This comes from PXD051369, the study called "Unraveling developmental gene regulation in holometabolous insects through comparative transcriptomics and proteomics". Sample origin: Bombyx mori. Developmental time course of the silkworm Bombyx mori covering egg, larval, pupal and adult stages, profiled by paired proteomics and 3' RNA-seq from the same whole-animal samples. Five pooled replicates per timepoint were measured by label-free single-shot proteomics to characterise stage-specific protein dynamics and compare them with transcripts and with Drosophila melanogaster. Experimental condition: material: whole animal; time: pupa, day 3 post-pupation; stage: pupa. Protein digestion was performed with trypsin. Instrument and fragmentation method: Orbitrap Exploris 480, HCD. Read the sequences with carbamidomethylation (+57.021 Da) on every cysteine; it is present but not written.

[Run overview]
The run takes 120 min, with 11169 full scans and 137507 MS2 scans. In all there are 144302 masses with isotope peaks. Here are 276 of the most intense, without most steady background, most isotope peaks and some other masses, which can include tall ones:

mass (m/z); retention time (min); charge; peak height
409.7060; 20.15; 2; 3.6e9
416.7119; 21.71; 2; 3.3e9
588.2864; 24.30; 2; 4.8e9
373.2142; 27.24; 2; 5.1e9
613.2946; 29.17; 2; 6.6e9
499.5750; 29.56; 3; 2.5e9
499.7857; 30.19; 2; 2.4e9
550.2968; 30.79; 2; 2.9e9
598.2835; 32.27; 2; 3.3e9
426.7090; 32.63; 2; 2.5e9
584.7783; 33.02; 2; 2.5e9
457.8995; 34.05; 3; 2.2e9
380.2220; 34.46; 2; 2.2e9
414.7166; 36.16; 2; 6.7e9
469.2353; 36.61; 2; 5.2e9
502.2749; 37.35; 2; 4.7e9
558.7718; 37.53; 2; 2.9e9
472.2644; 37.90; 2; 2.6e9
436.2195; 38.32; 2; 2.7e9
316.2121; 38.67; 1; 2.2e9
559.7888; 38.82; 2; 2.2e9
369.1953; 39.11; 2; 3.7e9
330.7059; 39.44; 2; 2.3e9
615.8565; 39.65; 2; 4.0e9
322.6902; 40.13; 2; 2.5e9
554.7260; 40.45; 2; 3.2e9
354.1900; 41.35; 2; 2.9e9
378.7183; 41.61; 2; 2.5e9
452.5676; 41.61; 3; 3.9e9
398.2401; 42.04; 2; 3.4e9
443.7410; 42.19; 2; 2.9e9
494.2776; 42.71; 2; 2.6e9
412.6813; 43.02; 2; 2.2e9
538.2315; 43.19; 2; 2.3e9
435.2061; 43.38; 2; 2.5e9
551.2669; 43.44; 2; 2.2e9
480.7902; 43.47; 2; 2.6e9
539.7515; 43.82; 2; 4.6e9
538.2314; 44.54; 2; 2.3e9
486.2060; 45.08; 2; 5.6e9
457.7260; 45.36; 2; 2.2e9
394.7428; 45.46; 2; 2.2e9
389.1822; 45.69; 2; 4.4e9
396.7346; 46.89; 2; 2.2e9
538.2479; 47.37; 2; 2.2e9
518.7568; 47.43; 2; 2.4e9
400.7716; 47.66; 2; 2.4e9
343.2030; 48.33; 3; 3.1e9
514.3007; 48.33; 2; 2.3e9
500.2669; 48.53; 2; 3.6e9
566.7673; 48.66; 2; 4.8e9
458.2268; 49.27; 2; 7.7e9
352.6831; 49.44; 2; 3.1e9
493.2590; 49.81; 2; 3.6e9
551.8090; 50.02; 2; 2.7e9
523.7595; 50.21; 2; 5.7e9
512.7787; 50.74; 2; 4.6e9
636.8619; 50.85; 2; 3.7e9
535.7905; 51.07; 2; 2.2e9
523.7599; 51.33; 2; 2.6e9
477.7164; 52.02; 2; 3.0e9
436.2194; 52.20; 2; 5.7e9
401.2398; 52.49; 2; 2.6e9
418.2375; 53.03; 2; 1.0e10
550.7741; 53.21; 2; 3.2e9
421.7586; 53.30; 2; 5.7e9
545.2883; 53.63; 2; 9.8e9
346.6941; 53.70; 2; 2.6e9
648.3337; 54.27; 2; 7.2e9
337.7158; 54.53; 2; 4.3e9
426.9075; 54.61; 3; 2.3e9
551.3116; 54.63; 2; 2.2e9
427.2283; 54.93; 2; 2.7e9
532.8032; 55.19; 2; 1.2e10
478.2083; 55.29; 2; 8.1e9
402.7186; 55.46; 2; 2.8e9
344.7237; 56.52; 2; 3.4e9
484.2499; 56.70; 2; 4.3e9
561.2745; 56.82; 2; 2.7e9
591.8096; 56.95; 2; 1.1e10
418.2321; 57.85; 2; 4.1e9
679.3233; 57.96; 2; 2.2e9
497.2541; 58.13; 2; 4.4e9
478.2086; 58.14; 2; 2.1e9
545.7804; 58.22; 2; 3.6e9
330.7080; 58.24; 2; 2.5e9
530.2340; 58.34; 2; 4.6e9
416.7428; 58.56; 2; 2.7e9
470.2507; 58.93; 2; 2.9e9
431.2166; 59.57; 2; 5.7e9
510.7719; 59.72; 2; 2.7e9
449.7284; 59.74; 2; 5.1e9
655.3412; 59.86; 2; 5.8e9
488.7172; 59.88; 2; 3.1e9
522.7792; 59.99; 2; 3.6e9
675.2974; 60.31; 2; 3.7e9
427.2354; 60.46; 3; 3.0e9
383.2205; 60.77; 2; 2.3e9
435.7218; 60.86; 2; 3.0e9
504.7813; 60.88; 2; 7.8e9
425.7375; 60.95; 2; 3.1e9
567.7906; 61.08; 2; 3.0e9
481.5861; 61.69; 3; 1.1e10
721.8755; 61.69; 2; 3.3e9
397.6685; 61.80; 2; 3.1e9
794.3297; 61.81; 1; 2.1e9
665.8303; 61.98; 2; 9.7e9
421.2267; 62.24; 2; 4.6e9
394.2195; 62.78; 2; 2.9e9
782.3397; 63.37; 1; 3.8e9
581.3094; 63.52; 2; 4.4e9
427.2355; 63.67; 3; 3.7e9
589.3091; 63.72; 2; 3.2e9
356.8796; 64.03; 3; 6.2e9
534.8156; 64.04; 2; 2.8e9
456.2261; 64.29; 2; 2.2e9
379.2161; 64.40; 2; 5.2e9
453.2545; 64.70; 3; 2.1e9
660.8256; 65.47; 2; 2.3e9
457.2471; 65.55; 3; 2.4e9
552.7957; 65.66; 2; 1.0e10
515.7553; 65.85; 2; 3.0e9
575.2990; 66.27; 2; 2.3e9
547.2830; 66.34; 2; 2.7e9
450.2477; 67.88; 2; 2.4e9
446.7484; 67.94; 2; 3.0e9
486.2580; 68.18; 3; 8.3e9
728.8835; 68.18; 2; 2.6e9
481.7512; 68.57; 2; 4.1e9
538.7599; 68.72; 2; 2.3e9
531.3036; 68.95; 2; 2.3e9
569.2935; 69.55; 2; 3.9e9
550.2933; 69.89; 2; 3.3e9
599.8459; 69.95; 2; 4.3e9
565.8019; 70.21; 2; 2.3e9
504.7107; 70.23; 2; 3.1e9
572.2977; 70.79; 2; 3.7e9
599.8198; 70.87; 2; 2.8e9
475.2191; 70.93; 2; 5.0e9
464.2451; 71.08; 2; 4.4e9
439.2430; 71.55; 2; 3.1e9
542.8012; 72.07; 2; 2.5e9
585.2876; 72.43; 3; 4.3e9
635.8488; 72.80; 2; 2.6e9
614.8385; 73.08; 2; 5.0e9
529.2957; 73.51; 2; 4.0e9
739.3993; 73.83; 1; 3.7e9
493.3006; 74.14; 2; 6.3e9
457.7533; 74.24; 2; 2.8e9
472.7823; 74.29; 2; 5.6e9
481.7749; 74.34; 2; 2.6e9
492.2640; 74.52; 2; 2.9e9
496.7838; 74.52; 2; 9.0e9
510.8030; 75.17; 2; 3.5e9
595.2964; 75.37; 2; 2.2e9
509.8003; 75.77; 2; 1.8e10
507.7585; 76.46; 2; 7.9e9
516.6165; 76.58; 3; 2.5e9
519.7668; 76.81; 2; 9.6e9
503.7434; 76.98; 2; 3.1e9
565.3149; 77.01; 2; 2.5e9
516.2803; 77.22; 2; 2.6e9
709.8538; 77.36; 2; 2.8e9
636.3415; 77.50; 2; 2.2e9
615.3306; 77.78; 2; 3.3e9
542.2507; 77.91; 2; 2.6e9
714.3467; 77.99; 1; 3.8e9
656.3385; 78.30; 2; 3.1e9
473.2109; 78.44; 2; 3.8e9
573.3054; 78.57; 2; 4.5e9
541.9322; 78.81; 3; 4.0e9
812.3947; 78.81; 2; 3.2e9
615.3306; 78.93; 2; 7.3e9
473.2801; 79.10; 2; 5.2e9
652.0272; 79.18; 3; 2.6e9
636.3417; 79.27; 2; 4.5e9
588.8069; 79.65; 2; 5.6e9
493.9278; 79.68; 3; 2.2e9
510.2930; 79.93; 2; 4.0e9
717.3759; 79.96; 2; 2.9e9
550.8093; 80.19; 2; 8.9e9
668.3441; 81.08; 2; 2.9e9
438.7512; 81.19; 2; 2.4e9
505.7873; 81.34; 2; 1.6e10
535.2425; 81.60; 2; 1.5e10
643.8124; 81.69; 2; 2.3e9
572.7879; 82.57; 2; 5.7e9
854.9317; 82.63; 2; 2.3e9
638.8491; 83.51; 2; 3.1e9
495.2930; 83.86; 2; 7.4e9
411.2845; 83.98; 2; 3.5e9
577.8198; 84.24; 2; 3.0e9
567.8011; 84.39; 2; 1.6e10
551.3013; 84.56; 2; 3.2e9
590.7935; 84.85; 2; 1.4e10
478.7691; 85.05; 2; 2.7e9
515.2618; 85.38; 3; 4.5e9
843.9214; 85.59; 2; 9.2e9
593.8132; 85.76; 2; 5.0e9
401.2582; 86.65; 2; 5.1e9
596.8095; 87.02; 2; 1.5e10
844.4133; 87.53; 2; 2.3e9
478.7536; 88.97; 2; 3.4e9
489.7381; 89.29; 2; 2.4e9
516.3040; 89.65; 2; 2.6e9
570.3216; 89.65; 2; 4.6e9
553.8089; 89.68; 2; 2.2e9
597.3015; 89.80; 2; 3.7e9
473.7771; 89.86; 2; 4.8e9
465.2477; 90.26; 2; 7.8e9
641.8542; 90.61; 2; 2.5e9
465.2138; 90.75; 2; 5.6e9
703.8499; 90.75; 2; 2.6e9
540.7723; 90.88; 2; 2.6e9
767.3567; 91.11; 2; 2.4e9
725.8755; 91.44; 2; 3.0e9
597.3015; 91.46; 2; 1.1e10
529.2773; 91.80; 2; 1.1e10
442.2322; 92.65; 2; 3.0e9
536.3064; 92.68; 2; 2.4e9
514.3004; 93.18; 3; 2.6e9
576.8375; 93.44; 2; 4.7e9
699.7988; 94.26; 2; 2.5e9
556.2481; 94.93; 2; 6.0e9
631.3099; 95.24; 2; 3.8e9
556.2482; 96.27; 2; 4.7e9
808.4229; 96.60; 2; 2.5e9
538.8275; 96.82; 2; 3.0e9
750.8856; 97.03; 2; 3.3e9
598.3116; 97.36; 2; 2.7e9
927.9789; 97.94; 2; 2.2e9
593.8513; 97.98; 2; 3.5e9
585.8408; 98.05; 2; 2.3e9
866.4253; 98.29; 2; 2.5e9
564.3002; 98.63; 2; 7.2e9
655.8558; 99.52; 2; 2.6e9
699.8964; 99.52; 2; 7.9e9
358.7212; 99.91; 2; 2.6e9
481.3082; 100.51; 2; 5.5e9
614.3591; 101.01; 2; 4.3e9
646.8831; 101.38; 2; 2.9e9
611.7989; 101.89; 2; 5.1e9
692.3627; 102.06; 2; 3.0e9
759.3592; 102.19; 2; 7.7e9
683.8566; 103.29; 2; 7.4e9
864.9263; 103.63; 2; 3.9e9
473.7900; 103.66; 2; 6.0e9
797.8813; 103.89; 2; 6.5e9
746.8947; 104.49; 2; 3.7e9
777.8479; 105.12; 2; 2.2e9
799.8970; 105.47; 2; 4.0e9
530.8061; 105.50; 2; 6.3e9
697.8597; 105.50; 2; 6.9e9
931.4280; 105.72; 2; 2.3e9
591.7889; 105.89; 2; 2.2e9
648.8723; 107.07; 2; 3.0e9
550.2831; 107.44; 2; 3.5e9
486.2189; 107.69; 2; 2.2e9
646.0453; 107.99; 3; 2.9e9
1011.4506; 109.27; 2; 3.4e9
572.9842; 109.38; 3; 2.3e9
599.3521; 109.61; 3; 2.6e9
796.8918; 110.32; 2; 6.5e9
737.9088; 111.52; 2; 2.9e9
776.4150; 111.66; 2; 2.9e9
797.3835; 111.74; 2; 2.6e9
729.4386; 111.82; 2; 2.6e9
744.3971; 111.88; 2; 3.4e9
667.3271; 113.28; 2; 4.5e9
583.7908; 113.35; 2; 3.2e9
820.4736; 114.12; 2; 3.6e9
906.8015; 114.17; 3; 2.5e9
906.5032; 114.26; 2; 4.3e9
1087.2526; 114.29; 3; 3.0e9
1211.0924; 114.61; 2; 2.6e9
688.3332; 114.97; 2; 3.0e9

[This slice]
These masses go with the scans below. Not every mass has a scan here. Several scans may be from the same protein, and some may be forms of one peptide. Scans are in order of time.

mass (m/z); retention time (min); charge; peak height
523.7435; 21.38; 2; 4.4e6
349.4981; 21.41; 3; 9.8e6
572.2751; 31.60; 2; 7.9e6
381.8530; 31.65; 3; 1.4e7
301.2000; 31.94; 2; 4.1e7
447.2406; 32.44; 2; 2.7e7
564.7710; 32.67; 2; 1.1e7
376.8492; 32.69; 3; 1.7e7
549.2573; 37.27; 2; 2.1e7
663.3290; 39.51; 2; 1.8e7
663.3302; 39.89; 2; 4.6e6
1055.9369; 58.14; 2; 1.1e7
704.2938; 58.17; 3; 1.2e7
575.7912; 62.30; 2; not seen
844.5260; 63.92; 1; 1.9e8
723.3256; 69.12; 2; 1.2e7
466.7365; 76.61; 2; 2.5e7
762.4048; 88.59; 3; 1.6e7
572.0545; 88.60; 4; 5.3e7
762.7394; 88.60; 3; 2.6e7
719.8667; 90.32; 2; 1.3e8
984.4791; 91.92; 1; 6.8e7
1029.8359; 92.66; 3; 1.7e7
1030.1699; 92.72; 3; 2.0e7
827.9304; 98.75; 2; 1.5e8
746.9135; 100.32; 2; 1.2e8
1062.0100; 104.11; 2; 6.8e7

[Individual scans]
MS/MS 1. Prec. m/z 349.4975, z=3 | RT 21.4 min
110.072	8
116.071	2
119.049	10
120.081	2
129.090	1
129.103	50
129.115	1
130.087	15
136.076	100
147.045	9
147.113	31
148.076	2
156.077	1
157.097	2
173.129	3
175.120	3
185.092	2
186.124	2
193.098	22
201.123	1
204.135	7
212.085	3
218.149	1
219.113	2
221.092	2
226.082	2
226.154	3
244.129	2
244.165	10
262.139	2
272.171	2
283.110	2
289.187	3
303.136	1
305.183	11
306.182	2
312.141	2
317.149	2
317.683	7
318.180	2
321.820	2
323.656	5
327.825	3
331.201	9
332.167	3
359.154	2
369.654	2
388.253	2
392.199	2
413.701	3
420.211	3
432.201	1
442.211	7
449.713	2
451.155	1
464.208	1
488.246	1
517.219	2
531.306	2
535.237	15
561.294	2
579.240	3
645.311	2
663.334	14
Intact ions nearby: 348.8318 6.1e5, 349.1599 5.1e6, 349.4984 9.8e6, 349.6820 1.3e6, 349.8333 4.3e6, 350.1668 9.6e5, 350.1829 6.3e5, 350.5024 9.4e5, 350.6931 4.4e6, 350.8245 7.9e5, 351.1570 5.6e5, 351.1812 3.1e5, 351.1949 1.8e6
Identified fragments: {"y1-18": 129.103, "y1-17": 130.087, "Y immonium": 136.076, "y1": 147.113, "y2-18": 186.124, "a2": 193.098, "y2": 204.135, "b2": 221.092, "int(KD)": 244.129, "y3": 305.183, "y6-17^2+": 323.656, "y6^2+": 332.167, "int(KDD)": 359.154, "y7^2+": 413.701, "y4": 420.211, "y8^2+": 442.211, "y5-18": 517.219, "y5": 535.237, "y6": 663.334}
Candidates, best first:
* YGYKDDTGK, 0.99

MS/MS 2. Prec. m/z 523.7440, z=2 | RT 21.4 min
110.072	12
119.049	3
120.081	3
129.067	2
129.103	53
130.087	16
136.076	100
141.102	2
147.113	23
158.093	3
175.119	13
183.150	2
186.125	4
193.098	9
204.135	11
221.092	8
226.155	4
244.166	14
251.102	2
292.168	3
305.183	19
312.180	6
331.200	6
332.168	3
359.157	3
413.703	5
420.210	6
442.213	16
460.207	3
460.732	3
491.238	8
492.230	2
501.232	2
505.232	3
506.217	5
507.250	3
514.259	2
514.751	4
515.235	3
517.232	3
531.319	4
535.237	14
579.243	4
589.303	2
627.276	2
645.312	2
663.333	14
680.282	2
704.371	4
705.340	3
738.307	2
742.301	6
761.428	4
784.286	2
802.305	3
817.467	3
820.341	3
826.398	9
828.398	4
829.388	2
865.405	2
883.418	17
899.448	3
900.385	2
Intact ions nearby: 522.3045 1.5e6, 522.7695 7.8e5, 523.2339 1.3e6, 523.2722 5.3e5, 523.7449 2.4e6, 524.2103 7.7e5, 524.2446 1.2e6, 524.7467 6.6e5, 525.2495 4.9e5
Same neutral mass as scan 1, at another charge and at about the same time. Recurring here: that scan's y2, y3, y4, y5, y6, y6^2+, y7^2+ and y8^2+.
Identified fragments: {"y1-18": 129.103, "y1-17": 130.087, "Y immonium": 136.076, "y1": 147.113, "y2-18": 186.125, "a2": 193.098, "y2": 204.135, "b2": 221.092, "int(YK)": 292.168, "y3": 305.183, "y6^2+": 332.168, "int(KDD)": 359.157, "y7^2+": 413.703, "y4": 420.210, "y8^2+": 442.213, "int(KDDT)": 460.207, "prec-17^2+": 515.235, "y5-18": 517.232, "y5": 535.237, "b5": 627.276, "y6": 663.333, "b6": 742.301, "y7": 826.398, "y8-18": 865.405, "y8": 883.418}
Candidates, best first:
* YGYKDDTGK, 0.99

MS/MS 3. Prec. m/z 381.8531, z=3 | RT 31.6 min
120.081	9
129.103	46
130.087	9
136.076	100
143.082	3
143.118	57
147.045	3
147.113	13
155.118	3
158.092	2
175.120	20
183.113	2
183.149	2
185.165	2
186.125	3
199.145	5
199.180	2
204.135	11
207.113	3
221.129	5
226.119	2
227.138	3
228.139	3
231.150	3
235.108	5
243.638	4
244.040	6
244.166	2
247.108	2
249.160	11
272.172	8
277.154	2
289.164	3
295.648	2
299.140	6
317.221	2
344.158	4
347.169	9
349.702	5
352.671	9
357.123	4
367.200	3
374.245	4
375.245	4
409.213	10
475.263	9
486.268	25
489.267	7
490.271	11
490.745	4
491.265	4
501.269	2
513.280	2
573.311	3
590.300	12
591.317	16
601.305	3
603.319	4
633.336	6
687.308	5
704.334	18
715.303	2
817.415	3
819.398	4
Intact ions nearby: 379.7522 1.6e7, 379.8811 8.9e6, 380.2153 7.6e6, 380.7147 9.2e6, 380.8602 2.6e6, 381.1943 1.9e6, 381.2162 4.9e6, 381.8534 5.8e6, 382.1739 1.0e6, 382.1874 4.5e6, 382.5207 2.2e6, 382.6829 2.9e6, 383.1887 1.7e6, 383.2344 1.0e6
Identified fragments: {"Y immonium": 136.076, "y1-17": 158.092, "y1": 175.120, "y5^2+": 295.648, "a2": 299.140, "y6-17^2+": 344.158, "y3": 347.169, "y6^2+": 352.671, "y7^2+": 409.213, "y4": 475.263, "y8^2+": 490.745, "y6-17": 687.308, "y6": 704.334, "y7": 817.415}
Candidates, best first:
* YYLNDKGDR, 0.99

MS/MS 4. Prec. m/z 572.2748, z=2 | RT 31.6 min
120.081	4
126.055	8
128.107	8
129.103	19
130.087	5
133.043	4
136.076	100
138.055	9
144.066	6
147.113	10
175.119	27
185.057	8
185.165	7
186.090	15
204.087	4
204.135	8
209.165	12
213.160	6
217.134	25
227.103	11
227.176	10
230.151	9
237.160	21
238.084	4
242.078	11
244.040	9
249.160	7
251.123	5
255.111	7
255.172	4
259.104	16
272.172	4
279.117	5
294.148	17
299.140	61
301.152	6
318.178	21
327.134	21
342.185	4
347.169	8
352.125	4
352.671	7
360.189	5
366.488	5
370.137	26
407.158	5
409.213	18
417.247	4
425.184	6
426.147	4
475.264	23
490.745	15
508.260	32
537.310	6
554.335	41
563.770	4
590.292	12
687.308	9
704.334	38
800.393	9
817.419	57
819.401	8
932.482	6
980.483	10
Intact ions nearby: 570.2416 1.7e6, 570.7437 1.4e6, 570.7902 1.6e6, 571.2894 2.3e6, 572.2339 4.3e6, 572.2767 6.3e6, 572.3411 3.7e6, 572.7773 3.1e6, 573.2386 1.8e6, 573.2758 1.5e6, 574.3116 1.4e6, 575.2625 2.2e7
The same neutral mass as scan 3, at another charge and at about the same time. Shared peaks include that scan's y1, y3, y4, y6, y6^2+, y7, y7^2+ and y8^2+.
Identified fragments: {"Y immonium": 136.076, "y1": 175.119, "a2": 299.140, "int(DKG)": 301.152, "b2": 327.134, "y3": 347.169, "y6^2+": 352.671, "y7^2+": 409.213, "y4": 475.264, "y8^2+": 490.745, "y5": 590.292, "y6-17": 687.308, "y6": 704.334, "y7-17": 800.393, "y7": 817.419, "y8": 980.483}
Candidates, best first:
* YYLNDKGDR, 0.99

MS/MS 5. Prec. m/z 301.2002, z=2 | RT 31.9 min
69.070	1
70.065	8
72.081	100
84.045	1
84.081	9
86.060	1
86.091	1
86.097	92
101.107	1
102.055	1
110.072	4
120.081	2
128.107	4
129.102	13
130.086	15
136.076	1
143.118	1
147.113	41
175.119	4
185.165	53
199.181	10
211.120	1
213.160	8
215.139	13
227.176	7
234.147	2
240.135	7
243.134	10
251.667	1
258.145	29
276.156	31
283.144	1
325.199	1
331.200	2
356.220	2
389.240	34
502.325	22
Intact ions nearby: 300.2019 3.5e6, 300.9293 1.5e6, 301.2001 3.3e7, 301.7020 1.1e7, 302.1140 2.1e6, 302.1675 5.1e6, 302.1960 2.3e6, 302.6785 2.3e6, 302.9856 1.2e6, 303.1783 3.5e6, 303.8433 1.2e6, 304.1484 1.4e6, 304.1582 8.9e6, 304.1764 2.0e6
Identified fragments: no assignments
Candidates, best first: no reliable match

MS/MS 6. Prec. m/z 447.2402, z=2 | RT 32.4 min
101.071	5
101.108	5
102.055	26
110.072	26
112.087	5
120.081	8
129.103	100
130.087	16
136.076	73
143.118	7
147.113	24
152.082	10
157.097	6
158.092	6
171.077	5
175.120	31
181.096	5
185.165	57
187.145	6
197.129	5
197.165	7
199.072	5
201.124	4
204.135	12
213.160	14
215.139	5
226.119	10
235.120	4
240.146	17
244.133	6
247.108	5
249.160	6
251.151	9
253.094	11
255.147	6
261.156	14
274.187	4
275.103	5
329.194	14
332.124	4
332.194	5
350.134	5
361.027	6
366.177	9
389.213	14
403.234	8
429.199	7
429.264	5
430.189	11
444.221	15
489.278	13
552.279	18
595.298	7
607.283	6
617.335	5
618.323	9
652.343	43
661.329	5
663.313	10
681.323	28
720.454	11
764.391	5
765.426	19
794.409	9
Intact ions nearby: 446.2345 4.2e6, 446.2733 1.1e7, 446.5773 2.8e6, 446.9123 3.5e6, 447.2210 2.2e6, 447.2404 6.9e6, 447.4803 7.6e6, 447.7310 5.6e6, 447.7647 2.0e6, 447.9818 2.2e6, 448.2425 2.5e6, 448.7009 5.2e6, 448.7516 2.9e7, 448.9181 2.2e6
Identified fragments: {"K immonium": 101.108, "E immonium": 102.055, "y1-18": 129.103, "y1-17": 130.087, "Y immonium": 136.076, "y1": 147.113, "a2": 185.165, "b2": 213.160, "y2-17": 244.133, "y2": 261.156, "int(EYG-18)": 332.124, "y3": 332.194, "int(EYG)": 350.134, "y4": 389.213, "y5": 552.279, "y6-18": 663.313, "y6": 681.323, "y7": 794.409}
Candidates, best first:
* VIEYGANK, 0.99

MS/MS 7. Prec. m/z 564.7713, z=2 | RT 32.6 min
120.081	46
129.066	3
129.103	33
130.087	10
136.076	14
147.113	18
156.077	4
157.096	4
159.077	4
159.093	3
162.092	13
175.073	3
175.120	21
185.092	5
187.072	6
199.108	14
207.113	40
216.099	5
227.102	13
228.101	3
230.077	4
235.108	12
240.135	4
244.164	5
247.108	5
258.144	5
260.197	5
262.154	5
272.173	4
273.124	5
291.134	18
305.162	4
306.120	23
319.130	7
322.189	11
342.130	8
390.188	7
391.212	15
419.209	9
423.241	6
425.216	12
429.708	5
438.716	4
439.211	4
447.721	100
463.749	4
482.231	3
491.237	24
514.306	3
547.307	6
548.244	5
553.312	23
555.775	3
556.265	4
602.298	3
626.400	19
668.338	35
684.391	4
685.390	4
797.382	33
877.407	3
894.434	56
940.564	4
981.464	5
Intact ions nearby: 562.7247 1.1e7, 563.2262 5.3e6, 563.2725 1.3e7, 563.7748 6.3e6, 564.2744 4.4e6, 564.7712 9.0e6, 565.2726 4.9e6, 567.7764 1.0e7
Identified fragments: {"F immonium": 120.081, "Y immonium": 136.076, "int(SP-28)": 157.096, "y1": 175.120, "int(SP)": 185.092, "int(PE-28)": 199.108, "a2": 207.113, "int(PE)": 227.102, "b2": 235.108, "y2": 262.154, "int(PED)": 342.130, "y6-18^2+": 390.188, "y3": 425.216, "y7-18^2+": 438.716, "y7-17^2+": 439.211, "y7^2+": 447.721, "y8-18^2+": 482.231, "y8^2+": 491.237, "y4": 553.312, "y5": 668.338, "y6": 797.382, "y7-17": 877.407, "y7": 894.434, "y8": 981.464}
Candidates, best first:
* FSPEDKYSR, 0.99

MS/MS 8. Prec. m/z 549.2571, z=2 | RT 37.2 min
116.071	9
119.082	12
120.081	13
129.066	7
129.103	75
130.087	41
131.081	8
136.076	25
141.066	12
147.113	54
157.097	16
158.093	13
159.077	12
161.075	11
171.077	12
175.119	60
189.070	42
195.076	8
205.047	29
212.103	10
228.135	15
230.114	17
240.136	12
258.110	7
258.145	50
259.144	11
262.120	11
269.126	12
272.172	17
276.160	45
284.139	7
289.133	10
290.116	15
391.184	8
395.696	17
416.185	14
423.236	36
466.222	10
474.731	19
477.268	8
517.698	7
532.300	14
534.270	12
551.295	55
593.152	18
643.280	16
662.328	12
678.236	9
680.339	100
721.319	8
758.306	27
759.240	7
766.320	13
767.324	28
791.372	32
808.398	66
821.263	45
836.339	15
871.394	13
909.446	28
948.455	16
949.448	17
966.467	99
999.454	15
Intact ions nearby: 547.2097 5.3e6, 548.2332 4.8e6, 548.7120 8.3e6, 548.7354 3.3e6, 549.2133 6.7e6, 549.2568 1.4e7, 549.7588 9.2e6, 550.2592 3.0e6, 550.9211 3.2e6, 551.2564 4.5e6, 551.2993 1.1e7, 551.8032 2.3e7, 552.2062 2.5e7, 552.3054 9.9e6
Identified fragments: {"F immonium": 120.081, "int(GT-28)": 131.081, "int(GT-18)": 141.066, "y1-17": 158.093, "int(GT)": 159.077, "a2": 161.075, "y1": 175.119, "b2": 189.070, "int(TQ-18)": 212.103, "int(TQ)": 230.114, "int(QE)": 258.110, "y2-17": 259.144, "a3": 262.120, "b3": 290.116, "y6-18^2+": 395.696, "y3": 423.236, "y8-18^2+": 474.731, "y4-17": 534.270, "y4": 551.295, "y5-18": 662.328, "y5": 680.339, "y6-17": 791.372, "y6": 808.398, "y7": 909.446, "y8-18": 948.455, "y8-17": 949.448, "y8": 966.467}
Candidates, best first:
* MGTQEQFTR, 0.99

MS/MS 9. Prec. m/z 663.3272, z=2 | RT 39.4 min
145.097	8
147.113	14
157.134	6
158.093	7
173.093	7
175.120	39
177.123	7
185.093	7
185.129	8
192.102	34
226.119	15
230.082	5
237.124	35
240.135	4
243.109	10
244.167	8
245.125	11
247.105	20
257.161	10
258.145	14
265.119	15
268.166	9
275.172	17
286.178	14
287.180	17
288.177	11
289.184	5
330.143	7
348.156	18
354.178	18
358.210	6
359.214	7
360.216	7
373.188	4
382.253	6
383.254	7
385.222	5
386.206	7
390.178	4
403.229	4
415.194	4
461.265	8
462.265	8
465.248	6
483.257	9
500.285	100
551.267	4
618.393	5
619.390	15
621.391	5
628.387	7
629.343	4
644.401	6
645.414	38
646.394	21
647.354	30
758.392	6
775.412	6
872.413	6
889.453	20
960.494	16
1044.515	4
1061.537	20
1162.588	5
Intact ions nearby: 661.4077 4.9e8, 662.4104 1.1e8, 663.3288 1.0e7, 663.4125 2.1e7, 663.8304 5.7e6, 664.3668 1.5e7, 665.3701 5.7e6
Identified fragments: {"int(TA-28)": 145.097, "y1": 147.113, "int(TA)": 173.093, "int(PQ)": 226.119, "a2": 237.124, "int(NQ)": 243.109, "b2-18": 247.105, "y2-18": 257.161, "y2-17": 258.145, "b2": 265.119, "y2": 275.172, "b3-18": 348.156, "int(PQQ)": 354.178, "int(QFP)": 373.188, "y3-18": 385.222, "y3-17": 386.206, "int(NQF)": 390.178, "y3": 403.229, "int(TANQ)": 415.194, "y4-17": 483.257, "y4": 500.285, "y5": 647.354, "y6-17": 758.392, "y6": 775.412, "y7": 889.453, "y8": 960.494, "y9-17": 1044.515, "y9": 1061.537, "y10": 1162.588}
Candidates, best first:
* YTTANQFPQQK, 0.99

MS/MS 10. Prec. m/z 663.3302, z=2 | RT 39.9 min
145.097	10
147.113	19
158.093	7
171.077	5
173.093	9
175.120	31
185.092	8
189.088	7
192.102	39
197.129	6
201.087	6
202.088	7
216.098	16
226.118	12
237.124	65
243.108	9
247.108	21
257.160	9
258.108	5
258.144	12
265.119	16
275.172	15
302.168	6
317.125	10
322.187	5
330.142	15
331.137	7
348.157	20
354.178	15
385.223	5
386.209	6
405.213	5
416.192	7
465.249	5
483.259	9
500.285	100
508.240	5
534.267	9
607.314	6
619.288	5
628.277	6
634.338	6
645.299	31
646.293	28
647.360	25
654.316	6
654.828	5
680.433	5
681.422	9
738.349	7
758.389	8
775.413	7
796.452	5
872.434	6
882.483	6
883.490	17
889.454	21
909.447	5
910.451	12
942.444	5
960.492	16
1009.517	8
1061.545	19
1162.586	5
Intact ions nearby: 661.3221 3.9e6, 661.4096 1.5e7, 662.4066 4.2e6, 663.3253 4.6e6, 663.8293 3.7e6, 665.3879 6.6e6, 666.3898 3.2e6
Same precursor as scan 9. Shared peaks include scan 9's y2, y4, y5, y6, y7, y8, y9 and y10.
Identified fragments: {"int(TA-28)": 145.097, "y1": 147.113, "int(TA)": 173.093, "int(PQ)": 226.118, "a2": 237.124, "int(NQ)": 243.108, "b2-18": 247.108, "y2-18": 257.160, "y2-17": 258.144, "b2": 265.119, "y2": 275.172, "b3-18": 348.157, "int(PQQ)": 354.178, "y3-18": 385.223, "y3-17": 386.209, "y4-17": 483.259, "y4": 500.285, "y5": 647.360, "y6-17": 758.389, "y6": 775.413, "y7-17": 872.434, "y7": 889.454, "y8": 960.492, "y9": 1061.545, "y10": 1162.586}
Candidates, best first:
* YTTANQFPQQK, 0.99

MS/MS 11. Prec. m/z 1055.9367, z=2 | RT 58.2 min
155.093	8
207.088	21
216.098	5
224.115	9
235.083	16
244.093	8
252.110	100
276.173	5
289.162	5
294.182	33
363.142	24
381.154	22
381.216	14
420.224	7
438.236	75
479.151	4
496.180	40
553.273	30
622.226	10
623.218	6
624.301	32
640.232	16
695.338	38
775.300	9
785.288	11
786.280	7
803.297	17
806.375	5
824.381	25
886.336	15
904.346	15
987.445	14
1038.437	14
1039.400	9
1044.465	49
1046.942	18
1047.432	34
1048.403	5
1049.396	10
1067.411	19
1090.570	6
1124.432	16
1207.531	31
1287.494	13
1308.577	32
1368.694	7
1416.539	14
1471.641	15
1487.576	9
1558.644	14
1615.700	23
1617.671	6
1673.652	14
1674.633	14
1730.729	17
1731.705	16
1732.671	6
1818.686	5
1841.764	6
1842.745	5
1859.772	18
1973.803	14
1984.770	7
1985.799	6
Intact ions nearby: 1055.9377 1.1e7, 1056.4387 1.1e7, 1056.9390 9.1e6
Identified fragments: {"int(NE-28)": 216.098, "a2": 224.115, "b2-17": 235.083, "int(NE)": 244.093, "b2": 252.110, "y2-18": 276.173, "y2": 294.182, "b3-18": 363.142, "b3": 381.154, "y3": 381.216, "y4-18": 420.224, "y4": 438.236, "b4-17": 479.151, "b4": 496.180, "b6-18": 622.226, "y6": 624.301, "b6": 640.232, "y7": 695.338, "a7": 775.300, "b7-18": 785.288, "b7": 803.297, "y8-18": 806.375, "y8": 824.381, "b8-18": 886.336, "b8": 904.346, "y9": 987.445, "y10": 1044.465, "prec-18^2+": 1046.942, "prec-17^2+": 1047.432, "b9-18": 1049.396, "b9": 1067.411, "b10": 1124.432, "y11": 1207.531, "b11": 1287.494, "y12": 1308.577, "b12": 1416.539, "y13": 1471.641, "b13": 1487.576, "y15": 1615.700, "b15": 1673.652, "y16": 1730.729, "y17-18": 1841.764, "y17-17": 1842.745, "y17": 1859.772, "y18": 1973.803}
Candidates, best first:
* HNEDGSYTYGYEAADGSFK, 0.99

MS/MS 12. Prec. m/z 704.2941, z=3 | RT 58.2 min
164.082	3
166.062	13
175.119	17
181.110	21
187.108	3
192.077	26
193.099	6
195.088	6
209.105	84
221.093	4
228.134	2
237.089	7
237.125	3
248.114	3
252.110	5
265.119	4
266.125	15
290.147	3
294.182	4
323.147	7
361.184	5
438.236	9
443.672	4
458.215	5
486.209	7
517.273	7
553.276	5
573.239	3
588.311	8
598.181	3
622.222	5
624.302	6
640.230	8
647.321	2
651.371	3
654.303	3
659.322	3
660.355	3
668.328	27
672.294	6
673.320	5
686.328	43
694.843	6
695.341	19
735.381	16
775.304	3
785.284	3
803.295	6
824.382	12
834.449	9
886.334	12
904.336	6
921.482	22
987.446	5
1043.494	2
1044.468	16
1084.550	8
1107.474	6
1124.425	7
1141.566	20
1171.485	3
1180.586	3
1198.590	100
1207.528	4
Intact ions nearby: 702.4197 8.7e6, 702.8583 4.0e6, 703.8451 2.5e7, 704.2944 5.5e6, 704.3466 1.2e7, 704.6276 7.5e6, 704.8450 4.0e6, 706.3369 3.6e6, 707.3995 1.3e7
The same neutral mass as scan 11, in a different charge state and at about the same time. Shared peaks include that scan's y2, y4, y6, y7, y8, y9, y10 and y11.
Identified fragments: {"b2": 252.110, "y2": 294.182, "y4": 438.236, "b8-18^2+": 443.672, "b6-18": 622.222, "y6": 624.302, "b6": 640.230, "y7": 695.341, "a7": 775.304, "b7-18": 785.284, "b7": 803.295, "y8": 824.382, "b8-18": 886.334, "b8": 904.336, "y9": 987.446, "y10": 1044.468, "b10": 1124.425, "y11": 1207.528}
Candidates, best first:
* HNEDGSYTYGYEAADGSFK, 0.99

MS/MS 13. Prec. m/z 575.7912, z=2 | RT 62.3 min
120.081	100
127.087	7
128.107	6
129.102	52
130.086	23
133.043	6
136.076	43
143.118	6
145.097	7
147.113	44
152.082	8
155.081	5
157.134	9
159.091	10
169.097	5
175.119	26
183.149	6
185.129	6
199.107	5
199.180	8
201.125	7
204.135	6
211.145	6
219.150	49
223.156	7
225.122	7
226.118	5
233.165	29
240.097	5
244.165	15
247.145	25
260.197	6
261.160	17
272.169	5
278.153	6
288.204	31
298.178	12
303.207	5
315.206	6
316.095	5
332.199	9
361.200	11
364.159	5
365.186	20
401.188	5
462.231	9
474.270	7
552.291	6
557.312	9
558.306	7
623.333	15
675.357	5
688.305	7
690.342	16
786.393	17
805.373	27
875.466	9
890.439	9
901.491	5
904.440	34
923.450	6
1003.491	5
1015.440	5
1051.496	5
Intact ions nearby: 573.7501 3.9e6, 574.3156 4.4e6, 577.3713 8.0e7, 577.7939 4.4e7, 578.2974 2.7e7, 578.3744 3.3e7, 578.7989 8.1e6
Identified fragments: {"F immonium": 120.081, "y1": 175.119, "a2": 219.150, "b2": 247.145, "y2": 288.204, "y4": 474.270, "y6": 690.342, "y7": 805.373, "y8": 904.440}
Candidates, best first:
* VFVDTDADIR, 0.99

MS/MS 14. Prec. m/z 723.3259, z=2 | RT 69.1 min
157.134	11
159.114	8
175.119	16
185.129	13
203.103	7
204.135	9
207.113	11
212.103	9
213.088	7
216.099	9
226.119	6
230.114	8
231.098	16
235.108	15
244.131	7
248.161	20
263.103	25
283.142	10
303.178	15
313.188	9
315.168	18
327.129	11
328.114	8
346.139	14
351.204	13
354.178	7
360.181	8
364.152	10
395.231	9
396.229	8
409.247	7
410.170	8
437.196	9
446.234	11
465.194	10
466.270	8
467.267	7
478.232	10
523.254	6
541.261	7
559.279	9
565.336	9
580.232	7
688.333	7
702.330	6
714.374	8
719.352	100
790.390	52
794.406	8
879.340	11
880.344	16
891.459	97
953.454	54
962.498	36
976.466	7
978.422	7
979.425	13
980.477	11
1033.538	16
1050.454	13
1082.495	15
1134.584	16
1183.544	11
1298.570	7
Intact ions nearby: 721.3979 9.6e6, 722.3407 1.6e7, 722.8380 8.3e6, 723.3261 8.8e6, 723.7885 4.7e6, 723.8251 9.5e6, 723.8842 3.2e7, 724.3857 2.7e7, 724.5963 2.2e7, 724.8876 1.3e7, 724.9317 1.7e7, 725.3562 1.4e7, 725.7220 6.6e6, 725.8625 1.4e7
Identified fragments: {"y1": 175.119, "a2": 235.108, "b2": 263.103, "b3-18": 346.139, "y6^2+": 360.181, "b3": 364.152, "y6-17": 702.330, "y6": 719.352, "y7": 790.390, "y8": 953.454, "y9": 1082.495, "y10": 1183.544, "y11": 1298.570}
Candidates, best first:
* FDTEYAPCLSSR, 0.99
Probable co-eluting peptide: LAQTAAPGGDTIFGK (2+, m/z 723.88): b2 185.129, y2 204.135, b3 313.188, y3 351.204, y5 565.336, y8 794.406, y9 891.459, y10 962.498, y11 1033.538, y12 1134.584

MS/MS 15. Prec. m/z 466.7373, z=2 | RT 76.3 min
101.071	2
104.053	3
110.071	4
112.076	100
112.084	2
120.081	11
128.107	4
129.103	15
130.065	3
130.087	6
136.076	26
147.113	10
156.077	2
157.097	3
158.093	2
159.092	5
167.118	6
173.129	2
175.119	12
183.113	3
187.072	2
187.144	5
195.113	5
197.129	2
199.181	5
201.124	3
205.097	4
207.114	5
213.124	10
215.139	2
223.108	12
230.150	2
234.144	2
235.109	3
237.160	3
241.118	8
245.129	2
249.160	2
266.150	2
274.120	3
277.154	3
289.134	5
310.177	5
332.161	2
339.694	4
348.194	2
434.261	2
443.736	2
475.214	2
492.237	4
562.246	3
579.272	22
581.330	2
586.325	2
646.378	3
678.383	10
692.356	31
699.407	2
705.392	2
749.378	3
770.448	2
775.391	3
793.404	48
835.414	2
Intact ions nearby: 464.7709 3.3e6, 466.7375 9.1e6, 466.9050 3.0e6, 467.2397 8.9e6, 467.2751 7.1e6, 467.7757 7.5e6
Identified fragments: {"a1": 112.076, "y1-17": 158.093, "int(TV-28)": 173.129, "y1": 175.119, "int(TV-18)": 183.113, "int(TV)": 201.124, "a2": 213.124, "b2-18": 223.108, "b2": 241.118, "y4-17": 475.214, "y4": 492.237, "y6": 692.356, "y7-18": 775.391, "y7": 793.404}
Candidates, best first:
* (ac)-PTVTETSR, 0.45
* other, 0.55

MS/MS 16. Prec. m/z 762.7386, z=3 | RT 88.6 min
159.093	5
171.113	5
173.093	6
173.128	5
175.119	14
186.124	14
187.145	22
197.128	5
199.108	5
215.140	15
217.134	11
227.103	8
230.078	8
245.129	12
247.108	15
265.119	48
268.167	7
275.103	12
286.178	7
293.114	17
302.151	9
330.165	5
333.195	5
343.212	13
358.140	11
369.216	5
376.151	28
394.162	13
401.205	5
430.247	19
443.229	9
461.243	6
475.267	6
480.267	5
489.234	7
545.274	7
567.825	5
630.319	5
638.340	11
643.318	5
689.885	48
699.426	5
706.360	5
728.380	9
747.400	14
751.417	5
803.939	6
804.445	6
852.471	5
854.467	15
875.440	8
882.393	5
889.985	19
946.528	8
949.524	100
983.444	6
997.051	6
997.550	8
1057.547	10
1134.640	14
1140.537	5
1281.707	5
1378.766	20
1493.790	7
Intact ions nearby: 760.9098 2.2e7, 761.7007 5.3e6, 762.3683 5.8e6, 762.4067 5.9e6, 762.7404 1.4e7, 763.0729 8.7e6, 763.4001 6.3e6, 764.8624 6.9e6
Identified fragments: {"int(PT-28)": 171.113, "int(AT)": 173.093, "y1": 175.119, "int(GK)": 186.124, "int(TL-28)": 187.145, "int(TL-18)": 197.128, "int(PT)": 199.108, "int(TL)": 215.140, "int(PF-28)": 217.134, "int(PF)": 245.129, "a2": 265.119, "int(TLA-18)": 268.167, "b2-18": 275.103, "int(TLA)": 286.178, "b2": 293.114, "int(PFG)": 302.151, "int(TID)": 330.165, "int(FGK)": 333.195, "y3": 343.212, "b3-18": 376.151, "b3": 394.162, "int(ATID)": 401.205, "int(PFGK)": 430.247, "y9^2+": 475.267, "y4": 480.267, "b4-18": 489.234, "y11^2+": 567.825, "y6": 638.340, "y13^2+": 689.885, "y14^2+": 747.400, "y7": 751.417, "y15^2+": 803.939, "y15^2+ iso1": 804.445, "y8": 852.471, "y16^2+": 854.467, "y17^2+": 889.985, "y18^2+": 946.528, "y9": 949.524, "y19^2+": 997.051, "y19^2+ iso1": 997.550, "y11": 1134.640, "y12": 1281.707, "y13": 1378.766, "y14": 1493.790}
Candidates, best first:
* EYTLATIDPFGKPTLSAHPAR as its M+1 isotope, 0.99

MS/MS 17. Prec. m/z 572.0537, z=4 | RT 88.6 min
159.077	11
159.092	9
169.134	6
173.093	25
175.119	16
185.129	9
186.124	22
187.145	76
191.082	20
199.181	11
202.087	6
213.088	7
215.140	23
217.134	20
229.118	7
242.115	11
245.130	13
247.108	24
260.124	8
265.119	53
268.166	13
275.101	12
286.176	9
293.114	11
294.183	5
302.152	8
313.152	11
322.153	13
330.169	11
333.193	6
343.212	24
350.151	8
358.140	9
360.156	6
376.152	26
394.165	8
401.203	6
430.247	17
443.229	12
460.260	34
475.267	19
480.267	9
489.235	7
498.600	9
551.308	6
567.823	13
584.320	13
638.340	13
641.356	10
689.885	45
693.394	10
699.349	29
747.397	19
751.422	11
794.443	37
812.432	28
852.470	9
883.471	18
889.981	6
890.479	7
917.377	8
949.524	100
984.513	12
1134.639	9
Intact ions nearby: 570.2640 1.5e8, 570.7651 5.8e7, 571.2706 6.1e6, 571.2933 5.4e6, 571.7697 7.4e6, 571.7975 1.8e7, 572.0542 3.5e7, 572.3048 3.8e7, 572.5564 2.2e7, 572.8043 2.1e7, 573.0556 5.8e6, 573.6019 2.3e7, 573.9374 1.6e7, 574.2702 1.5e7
Identified fragments: {"int(AT)": 173.093, "y1": 175.119, "int(LA)": 185.129, "int(GK)": 186.124, "int(TL-28)": 187.145, "int(DP)": 213.088, "int(TL)": 215.140, "int(PF-28)": 217.134, "int(ID)": 229.118, "int(PF)": 245.130, "a2": 265.119, "int(TLA-18)": 268.166, "b2-18": 275.101, "int(TLA)": 286.176, "b2": 293.114, "int(PFG)": 302.152, "int(TID)": 330.169, "int(FGK)": 333.193, "y3": 343.212, "int(DPF)": 360.156, "b3-18": 376.152, "b3": 394.165, "int(ATID)": 401.203, "int(PFGK)": 430.247, "y13^3+": 460.260, "y9^2+": 475.267, "y4": 480.267, "b4-18": 489.235, "y14^3+": 498.600, "y5": 551.308, "y11^2+": 567.823, "y6": 638.340, "y12^2+": 641.356, "y13^2+": 689.885, "y14^2+": 747.397, "y7": 751.422, "y8": 852.470, "y17^2+": 889.981, "y17^2+ iso1": 890.479, "y9": 949.524, "y11": 1134.639}
Candidates, best first:
* EYTLATIDPFGKPTLSAHPAR, 0.99
Probable co-eluting peptide: SATALDYVFR (2+, m/z 571.80): b2 159.077, b3 260.124, y4 584.320, y5 699.349, y6 812.432, y7 883.471, y8 984.513

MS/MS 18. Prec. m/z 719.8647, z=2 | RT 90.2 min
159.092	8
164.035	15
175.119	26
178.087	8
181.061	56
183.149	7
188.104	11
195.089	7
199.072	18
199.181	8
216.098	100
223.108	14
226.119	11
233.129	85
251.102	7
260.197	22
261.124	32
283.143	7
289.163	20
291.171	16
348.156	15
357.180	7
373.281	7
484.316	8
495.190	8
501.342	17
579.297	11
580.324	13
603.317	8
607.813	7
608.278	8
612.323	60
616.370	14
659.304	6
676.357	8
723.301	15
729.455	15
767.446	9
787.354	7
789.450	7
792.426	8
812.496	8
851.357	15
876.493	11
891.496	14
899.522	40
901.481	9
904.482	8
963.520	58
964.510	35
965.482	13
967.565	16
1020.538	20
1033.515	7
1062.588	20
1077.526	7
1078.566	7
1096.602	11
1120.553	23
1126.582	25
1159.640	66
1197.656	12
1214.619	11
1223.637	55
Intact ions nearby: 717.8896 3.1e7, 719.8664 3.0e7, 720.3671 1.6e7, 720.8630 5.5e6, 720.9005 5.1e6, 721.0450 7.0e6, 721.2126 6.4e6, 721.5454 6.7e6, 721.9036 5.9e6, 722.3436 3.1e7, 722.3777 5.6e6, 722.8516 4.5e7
Identified fragments: {"a2": 188.104, "b2-17": 199.072, "b2": 216.098, "y2": 260.197, "int(PYS)": 348.156, "int(LDQ)": 357.180, "y3": 373.281, "y4-17": 484.316, "int(PYSM(ox))": 495.190, "y4": 501.342, "y10-64^2+": 580.324, "y10-18^2+": 603.317, "int(PYSM(ox)L)": 608.278, "y10^2+": 612.323, "y5": 616.370, "y11^2+": 676.357, "int(PYSM(ox)LD)": 723.301, "y6": 729.455, "y7": 876.493, "y8-64": 899.522, "y8": 963.520, "y9-64": 1062.588, "y9": 1126.582, "y10-64": 1159.640, "y10": 1223.637}
Candidates, best first:
* SQPYSM(ox)LDQLLK, 0.99

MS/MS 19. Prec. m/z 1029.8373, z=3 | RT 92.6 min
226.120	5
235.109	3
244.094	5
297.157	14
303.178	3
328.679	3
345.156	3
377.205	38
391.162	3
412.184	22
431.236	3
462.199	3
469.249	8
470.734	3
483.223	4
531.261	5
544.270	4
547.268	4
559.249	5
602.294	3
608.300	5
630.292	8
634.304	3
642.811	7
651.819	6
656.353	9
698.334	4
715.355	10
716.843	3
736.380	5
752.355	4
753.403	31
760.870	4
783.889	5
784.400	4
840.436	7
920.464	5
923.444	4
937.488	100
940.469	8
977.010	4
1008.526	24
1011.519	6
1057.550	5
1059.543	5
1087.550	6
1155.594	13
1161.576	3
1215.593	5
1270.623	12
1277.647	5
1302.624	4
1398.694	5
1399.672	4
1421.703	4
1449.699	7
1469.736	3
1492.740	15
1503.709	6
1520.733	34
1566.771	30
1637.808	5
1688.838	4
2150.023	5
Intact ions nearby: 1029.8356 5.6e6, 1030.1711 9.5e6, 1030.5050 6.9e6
Identified fragments: {"int(PQ)": 226.120, "int(SF)": 235.109, "b2": 244.094, "int(APQ)": 297.157, "y2": 303.178, "y5^2+": 328.679, "y6^2+": 377.205, "b3": 391.162, "int(PAQD)": 412.184, "y3": 431.236, "int(AQDF)": 462.199, "y8^2+": 469.249, "b8^2+": 470.734, "b9^2+": 544.270, "b4": 547.268, "int(PAQDF)": 559.249, "b10^2+": 608.300, "int(PAQDFA)": 630.292, "b11-18^2+": 642.811, "b11^2+": 651.819, "y5": 656.353, "b6-17": 698.334, "b6": 715.355, "b12-17^2+": 716.843, "y6-17": 736.380, "b13-17^2+": 752.355, "y6": 753.403, "b13^2+": 760.870, "y14^2+": 783.889, "y7": 840.436, "y8-17": 920.464, "b8-17": 923.444, "y8": 937.488, "b8": 940.469, "y9": 1008.526, "y10": 1155.594, "b10": 1215.593, "y11": 1270.623, "b11": 1302.624, "y12": 1398.694, "a12": 1421.703, "b12": 1449.699, "a13": 1492.740, "b13-17": 1503.709, "b13": 1520.733, "y14": 1566.771, "y15": 1637.808, "b15": 1688.838, "b19": 2150.023}
Candidates, best first:
* QDFRPAPQFQSFAPAQDFAPSPPQQQR as its M+1 isotope, 0.99

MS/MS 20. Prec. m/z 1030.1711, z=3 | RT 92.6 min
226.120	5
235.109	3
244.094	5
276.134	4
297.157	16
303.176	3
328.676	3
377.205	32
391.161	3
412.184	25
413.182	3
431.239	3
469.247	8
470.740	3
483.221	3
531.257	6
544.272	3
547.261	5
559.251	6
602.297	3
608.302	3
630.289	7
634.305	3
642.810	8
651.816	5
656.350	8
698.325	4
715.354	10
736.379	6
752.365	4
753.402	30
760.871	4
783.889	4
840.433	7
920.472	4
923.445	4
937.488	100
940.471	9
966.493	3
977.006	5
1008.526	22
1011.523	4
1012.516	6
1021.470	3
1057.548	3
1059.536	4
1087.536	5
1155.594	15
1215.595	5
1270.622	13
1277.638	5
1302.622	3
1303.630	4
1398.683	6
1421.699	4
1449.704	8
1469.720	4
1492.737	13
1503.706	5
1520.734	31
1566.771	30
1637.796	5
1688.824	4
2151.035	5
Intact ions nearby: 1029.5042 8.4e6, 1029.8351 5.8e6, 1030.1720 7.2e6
Identified fragments: {"int(PQ)": 226.120, "int(SF)": 235.109, "b2": 244.094, "int(QF)": 276.134, "int(APQ)": 297.157, "y2": 303.176, "y5^2+": 328.676, "y6^2+": 377.205, "b3": 391.161, "int(PAQD)": 412.184, "y3": 431.239, "y8^2+": 469.247, "b8^2+": 470.740, "b9^2+": 544.272, "b4": 547.261, "int(PAQDF)": 559.251, "b10^2+": 608.302, "int(PAQDFA)": 630.289, "b11-18^2+": 642.810, "b11^2+": 651.816, "y5": 656.350, "b6-17": 698.325, "b6": 715.354, "y6-17": 736.379, "y6": 753.402, "b13^2+": 760.871, "y14^2+": 783.889, "y7": 840.433, "b8-17": 923.445, "y8": 937.488, "b8": 940.471, "y9": 1008.526, "a9": 1059.536, "b9": 1087.536, "y10": 1155.594, "b10": 1215.595, "y11": 1270.622, "b11": 1302.622, "b11 iso1": 1303.630, "y12": 1398.683, "a12": 1421.699, "b12": 1449.704, "y13": 1469.720, "a13": 1492.737, "b13-17": 1503.706, "b13": 1520.734, "y14": 1566.771, "y15": 1637.796, "b15": 1688.824}
Candidates, best first:
* QDFRPAPQFQSFAPAQDFAPSPPQQQR as its M+2 isotope, 0.99

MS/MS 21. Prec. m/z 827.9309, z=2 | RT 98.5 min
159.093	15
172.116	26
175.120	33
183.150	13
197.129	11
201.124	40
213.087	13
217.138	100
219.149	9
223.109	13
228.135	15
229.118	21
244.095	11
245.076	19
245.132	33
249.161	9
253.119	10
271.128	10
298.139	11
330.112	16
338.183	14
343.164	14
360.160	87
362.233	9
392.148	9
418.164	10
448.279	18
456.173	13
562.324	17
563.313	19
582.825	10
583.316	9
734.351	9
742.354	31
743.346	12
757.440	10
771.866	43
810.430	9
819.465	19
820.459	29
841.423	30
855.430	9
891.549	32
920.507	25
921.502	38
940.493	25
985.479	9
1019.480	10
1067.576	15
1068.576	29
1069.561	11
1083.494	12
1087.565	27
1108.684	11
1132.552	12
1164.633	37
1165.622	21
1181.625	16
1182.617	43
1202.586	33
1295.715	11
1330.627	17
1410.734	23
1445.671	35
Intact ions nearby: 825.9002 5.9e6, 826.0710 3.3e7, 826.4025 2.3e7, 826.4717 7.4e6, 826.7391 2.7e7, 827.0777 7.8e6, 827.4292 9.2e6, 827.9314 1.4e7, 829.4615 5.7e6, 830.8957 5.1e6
Identified fragments: {"a2": 217.138, "b2": 245.132, "int(DIN)": 343.164, "b3": 360.160, "y4": 448.279, "y5": 562.324, "b6": 734.351, "y8": 819.465, "y9": 920.507, "y10": 1067.576, "y10 iso1": 1068.576, "y11": 1181.625}
Candidates, best first:
* MIDINFTGTVNSTLK as its M+1 isotope, 0.98

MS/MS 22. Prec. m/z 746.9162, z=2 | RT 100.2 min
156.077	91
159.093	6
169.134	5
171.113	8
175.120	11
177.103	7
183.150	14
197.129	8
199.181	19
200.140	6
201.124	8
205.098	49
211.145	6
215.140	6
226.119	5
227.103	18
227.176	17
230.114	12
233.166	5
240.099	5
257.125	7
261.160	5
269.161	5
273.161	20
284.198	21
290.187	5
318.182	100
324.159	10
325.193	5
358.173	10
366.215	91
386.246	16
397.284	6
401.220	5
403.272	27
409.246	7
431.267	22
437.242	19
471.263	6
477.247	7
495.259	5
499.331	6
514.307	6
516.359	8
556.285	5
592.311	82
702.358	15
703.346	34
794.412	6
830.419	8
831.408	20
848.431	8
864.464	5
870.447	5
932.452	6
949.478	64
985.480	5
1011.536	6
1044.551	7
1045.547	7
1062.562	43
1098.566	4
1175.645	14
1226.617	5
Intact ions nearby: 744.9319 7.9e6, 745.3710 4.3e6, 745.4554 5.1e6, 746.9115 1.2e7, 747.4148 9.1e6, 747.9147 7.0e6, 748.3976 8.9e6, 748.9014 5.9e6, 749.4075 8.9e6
Identified fragments: {"y1": 156.077, "int(GL)": 171.113, "a2": 177.103, "int(PI-28)": 183.150, "int(LT-18)": 197.129, "int(LL-28)": 199.181, "b2": 205.098, "int(PI)": 211.145, "int(LT)": 215.140, "int(QP)": 226.119, "int(PE)": 227.103, "int(LL)": 227.176, "int(TQ)": 230.114, "int(QQ)": 257.125, "y2": 269.161, "int(GLL)": 284.198, "a3": 290.187, "b3": 318.182, "int(PEP)": 324.159, "int(TQQ)": 358.173, "y3": 366.215, "int(GLLL)": 397.284, "a4": 403.272, "b4": 431.267, "int(PEPI)": 437.242, "y4-18": 477.247, "y4": 495.259, "y5": 592.311, "y6-18": 702.358, "y6-17": 703.346, "y7-18": 830.419, "y7-17": 831.408, "y7": 848.431, "y8-17": 932.452, "y8": 949.478, "y9-18": 1044.551, "y9-18 iso1": 1045.547, "y9": 1062.562, "y10": 1175.645}
Candidates, best first:
* FGLLLTQQPEPIH, 0.99

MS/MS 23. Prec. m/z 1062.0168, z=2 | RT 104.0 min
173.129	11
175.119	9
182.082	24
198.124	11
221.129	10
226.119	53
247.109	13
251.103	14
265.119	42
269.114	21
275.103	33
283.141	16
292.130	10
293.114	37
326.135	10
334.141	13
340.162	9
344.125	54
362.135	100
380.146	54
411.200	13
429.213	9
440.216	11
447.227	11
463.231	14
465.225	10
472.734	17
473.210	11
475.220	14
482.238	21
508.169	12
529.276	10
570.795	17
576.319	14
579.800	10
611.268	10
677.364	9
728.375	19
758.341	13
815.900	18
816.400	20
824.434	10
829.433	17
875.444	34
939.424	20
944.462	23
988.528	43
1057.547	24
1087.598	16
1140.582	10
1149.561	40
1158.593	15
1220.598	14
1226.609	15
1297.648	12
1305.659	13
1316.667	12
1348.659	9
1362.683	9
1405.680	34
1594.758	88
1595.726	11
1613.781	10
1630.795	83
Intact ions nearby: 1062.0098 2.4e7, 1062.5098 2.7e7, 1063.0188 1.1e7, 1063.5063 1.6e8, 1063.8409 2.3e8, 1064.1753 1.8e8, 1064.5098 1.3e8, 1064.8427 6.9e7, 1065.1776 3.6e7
Identified fragments: {"y1": 182.082, "int(PQ-28)": 198.124, "int(PQ)": 226.119, "y2-18": 251.103, "a2": 265.119, "y2": 269.114, "b2-18": 275.103, "int(PQG)": 283.141, "int(FGS)": 292.130, "b2": 293.114, "y3": 326.135, "int(PQGG)": 340.162, "b3-18": 362.135, "b3": 380.146, "int(PQGGA)": 411.200, "int(PLHD)": 463.231, "b4-18": 475.220, "int(PQGGAA)": 482.238, "int(PLHDI)": 576.319, "int(PLHDIT)": 677.364, "b7-17": 758.341, "y16^2+": 815.900, "y16^2+ iso1": 816.400, "y8": 939.424, "y10": 1149.561, "y11": 1220.598, "y13": 1348.659, "y14": 1405.680, "y16": 1630.795}
Candidates, best first:
* EYSLPQGGAAPLHDITFGSY, 0.90

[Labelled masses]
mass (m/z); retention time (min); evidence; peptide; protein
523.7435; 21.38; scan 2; YGYKDDTGK; BmorCPR54
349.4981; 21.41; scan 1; YGYKDDTGK; BmorCPR54
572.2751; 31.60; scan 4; YYLNDKGDR; H/ACA ribonucleoprotein complex subunit 3 (A0A8R2AI40)
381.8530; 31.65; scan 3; YYLNDKGDR; H/ACA ribonucleoprotein complex subunit 3 (A0A8R2AI40)
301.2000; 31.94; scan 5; unknown; -
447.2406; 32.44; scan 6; VIEYGANK; BmorCPR54
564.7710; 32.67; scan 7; FSPEDKYSR; H/ACA ribonucleoprotein complex subunit 3 (A0A8R2AI40)
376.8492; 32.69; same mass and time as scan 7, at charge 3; FSPEDKYSR; H/ACA ribonucleoprotein complex subunit 3 (A0A8R2AI40)
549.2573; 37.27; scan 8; MGTQEQFTR; ADH
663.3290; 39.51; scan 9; YTTANQFPQQK; BmorCPR54
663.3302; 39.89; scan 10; YTTANQFPQQK; BmorCPR54
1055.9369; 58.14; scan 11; HNEDGSYTYGYEAADGSFK; BmorCPR54
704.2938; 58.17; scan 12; HNEDGSYTYGYEAADGSFK; BmorCPR54
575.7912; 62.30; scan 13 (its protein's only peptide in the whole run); VFVDTDADIR; Uridine kinase (A0A8R2AKN3) (rests on one peptide)
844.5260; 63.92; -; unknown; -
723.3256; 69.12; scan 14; FDTEYAPCLSSR; ADH
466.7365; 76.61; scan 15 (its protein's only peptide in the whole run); (ac)-PTVTETSR (only a guess); BHLH domain-containing protein (A0A8R1WRY9), if the peptide is right (rests on one peptide)
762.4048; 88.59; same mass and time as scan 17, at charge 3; EYTLATIDPFGKPTLSAHPAR; H/ACA ribonucleoprotein complex subunit 3 (A0A8R2AI40)
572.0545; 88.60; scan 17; EYTLATIDPFGKPTLSAHPAR; H/ACA ribonucleoprotein complex subunit 3 (A0A8R2AI40)
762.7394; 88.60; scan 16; EYTLATIDPFGKPTLSAHPAR as its M+1 isotope; H/ACA ribonucleoprotein complex subunit 3 (A0A8R2AI40)
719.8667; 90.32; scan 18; SQPYSM(ox)LDQLLK; BmorCPR54
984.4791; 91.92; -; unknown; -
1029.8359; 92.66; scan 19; QDFRPAPQFQSFAPAQDFAPSPPQQQR as its M+1 isotope; BmorCPR54
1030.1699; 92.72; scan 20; QDFRPAPQFQSFAPAQDFAPSPPQQQR as its M+2 isotope; BmorCPR54
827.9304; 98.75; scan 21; MIDINFTGTVNSTLK as its M+1 isotope; ADH
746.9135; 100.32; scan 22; FGLLLTQQPEPIH; H/ACA ribonucleoprotein complex subunit 3 (A0A8R2AI40)
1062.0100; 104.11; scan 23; EYSLPQGGAAPLHDITFGSY; BmorCPR54

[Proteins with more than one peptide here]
- Scans 1, 2, 6, 9, 10, 11, 12, 18, 19, 20 and 23: 7 peptides of Putative cuticle protein (BmorCPR54, C0H6P6). These scans cover residues 49-67, 81-89, 92-99 and 246-315 of its 315 residues.
- Scans 3, 4, 7, 16, 17 and 22: 4 peptides of H/ACA ribonucleoprotein complex subunit 3 (A0A8R2AI40). These scans cover residues 5-43 and 52-64 of its 64 residues.
- Scans 8, 14 and 21: 3 peptides of 15-hydroxyprostaglandin dehydrogenase [NAD(+)] (ADH, Q1G151). These scans cover residues 115-129, 177-185 and 211-222 of its 274 residues.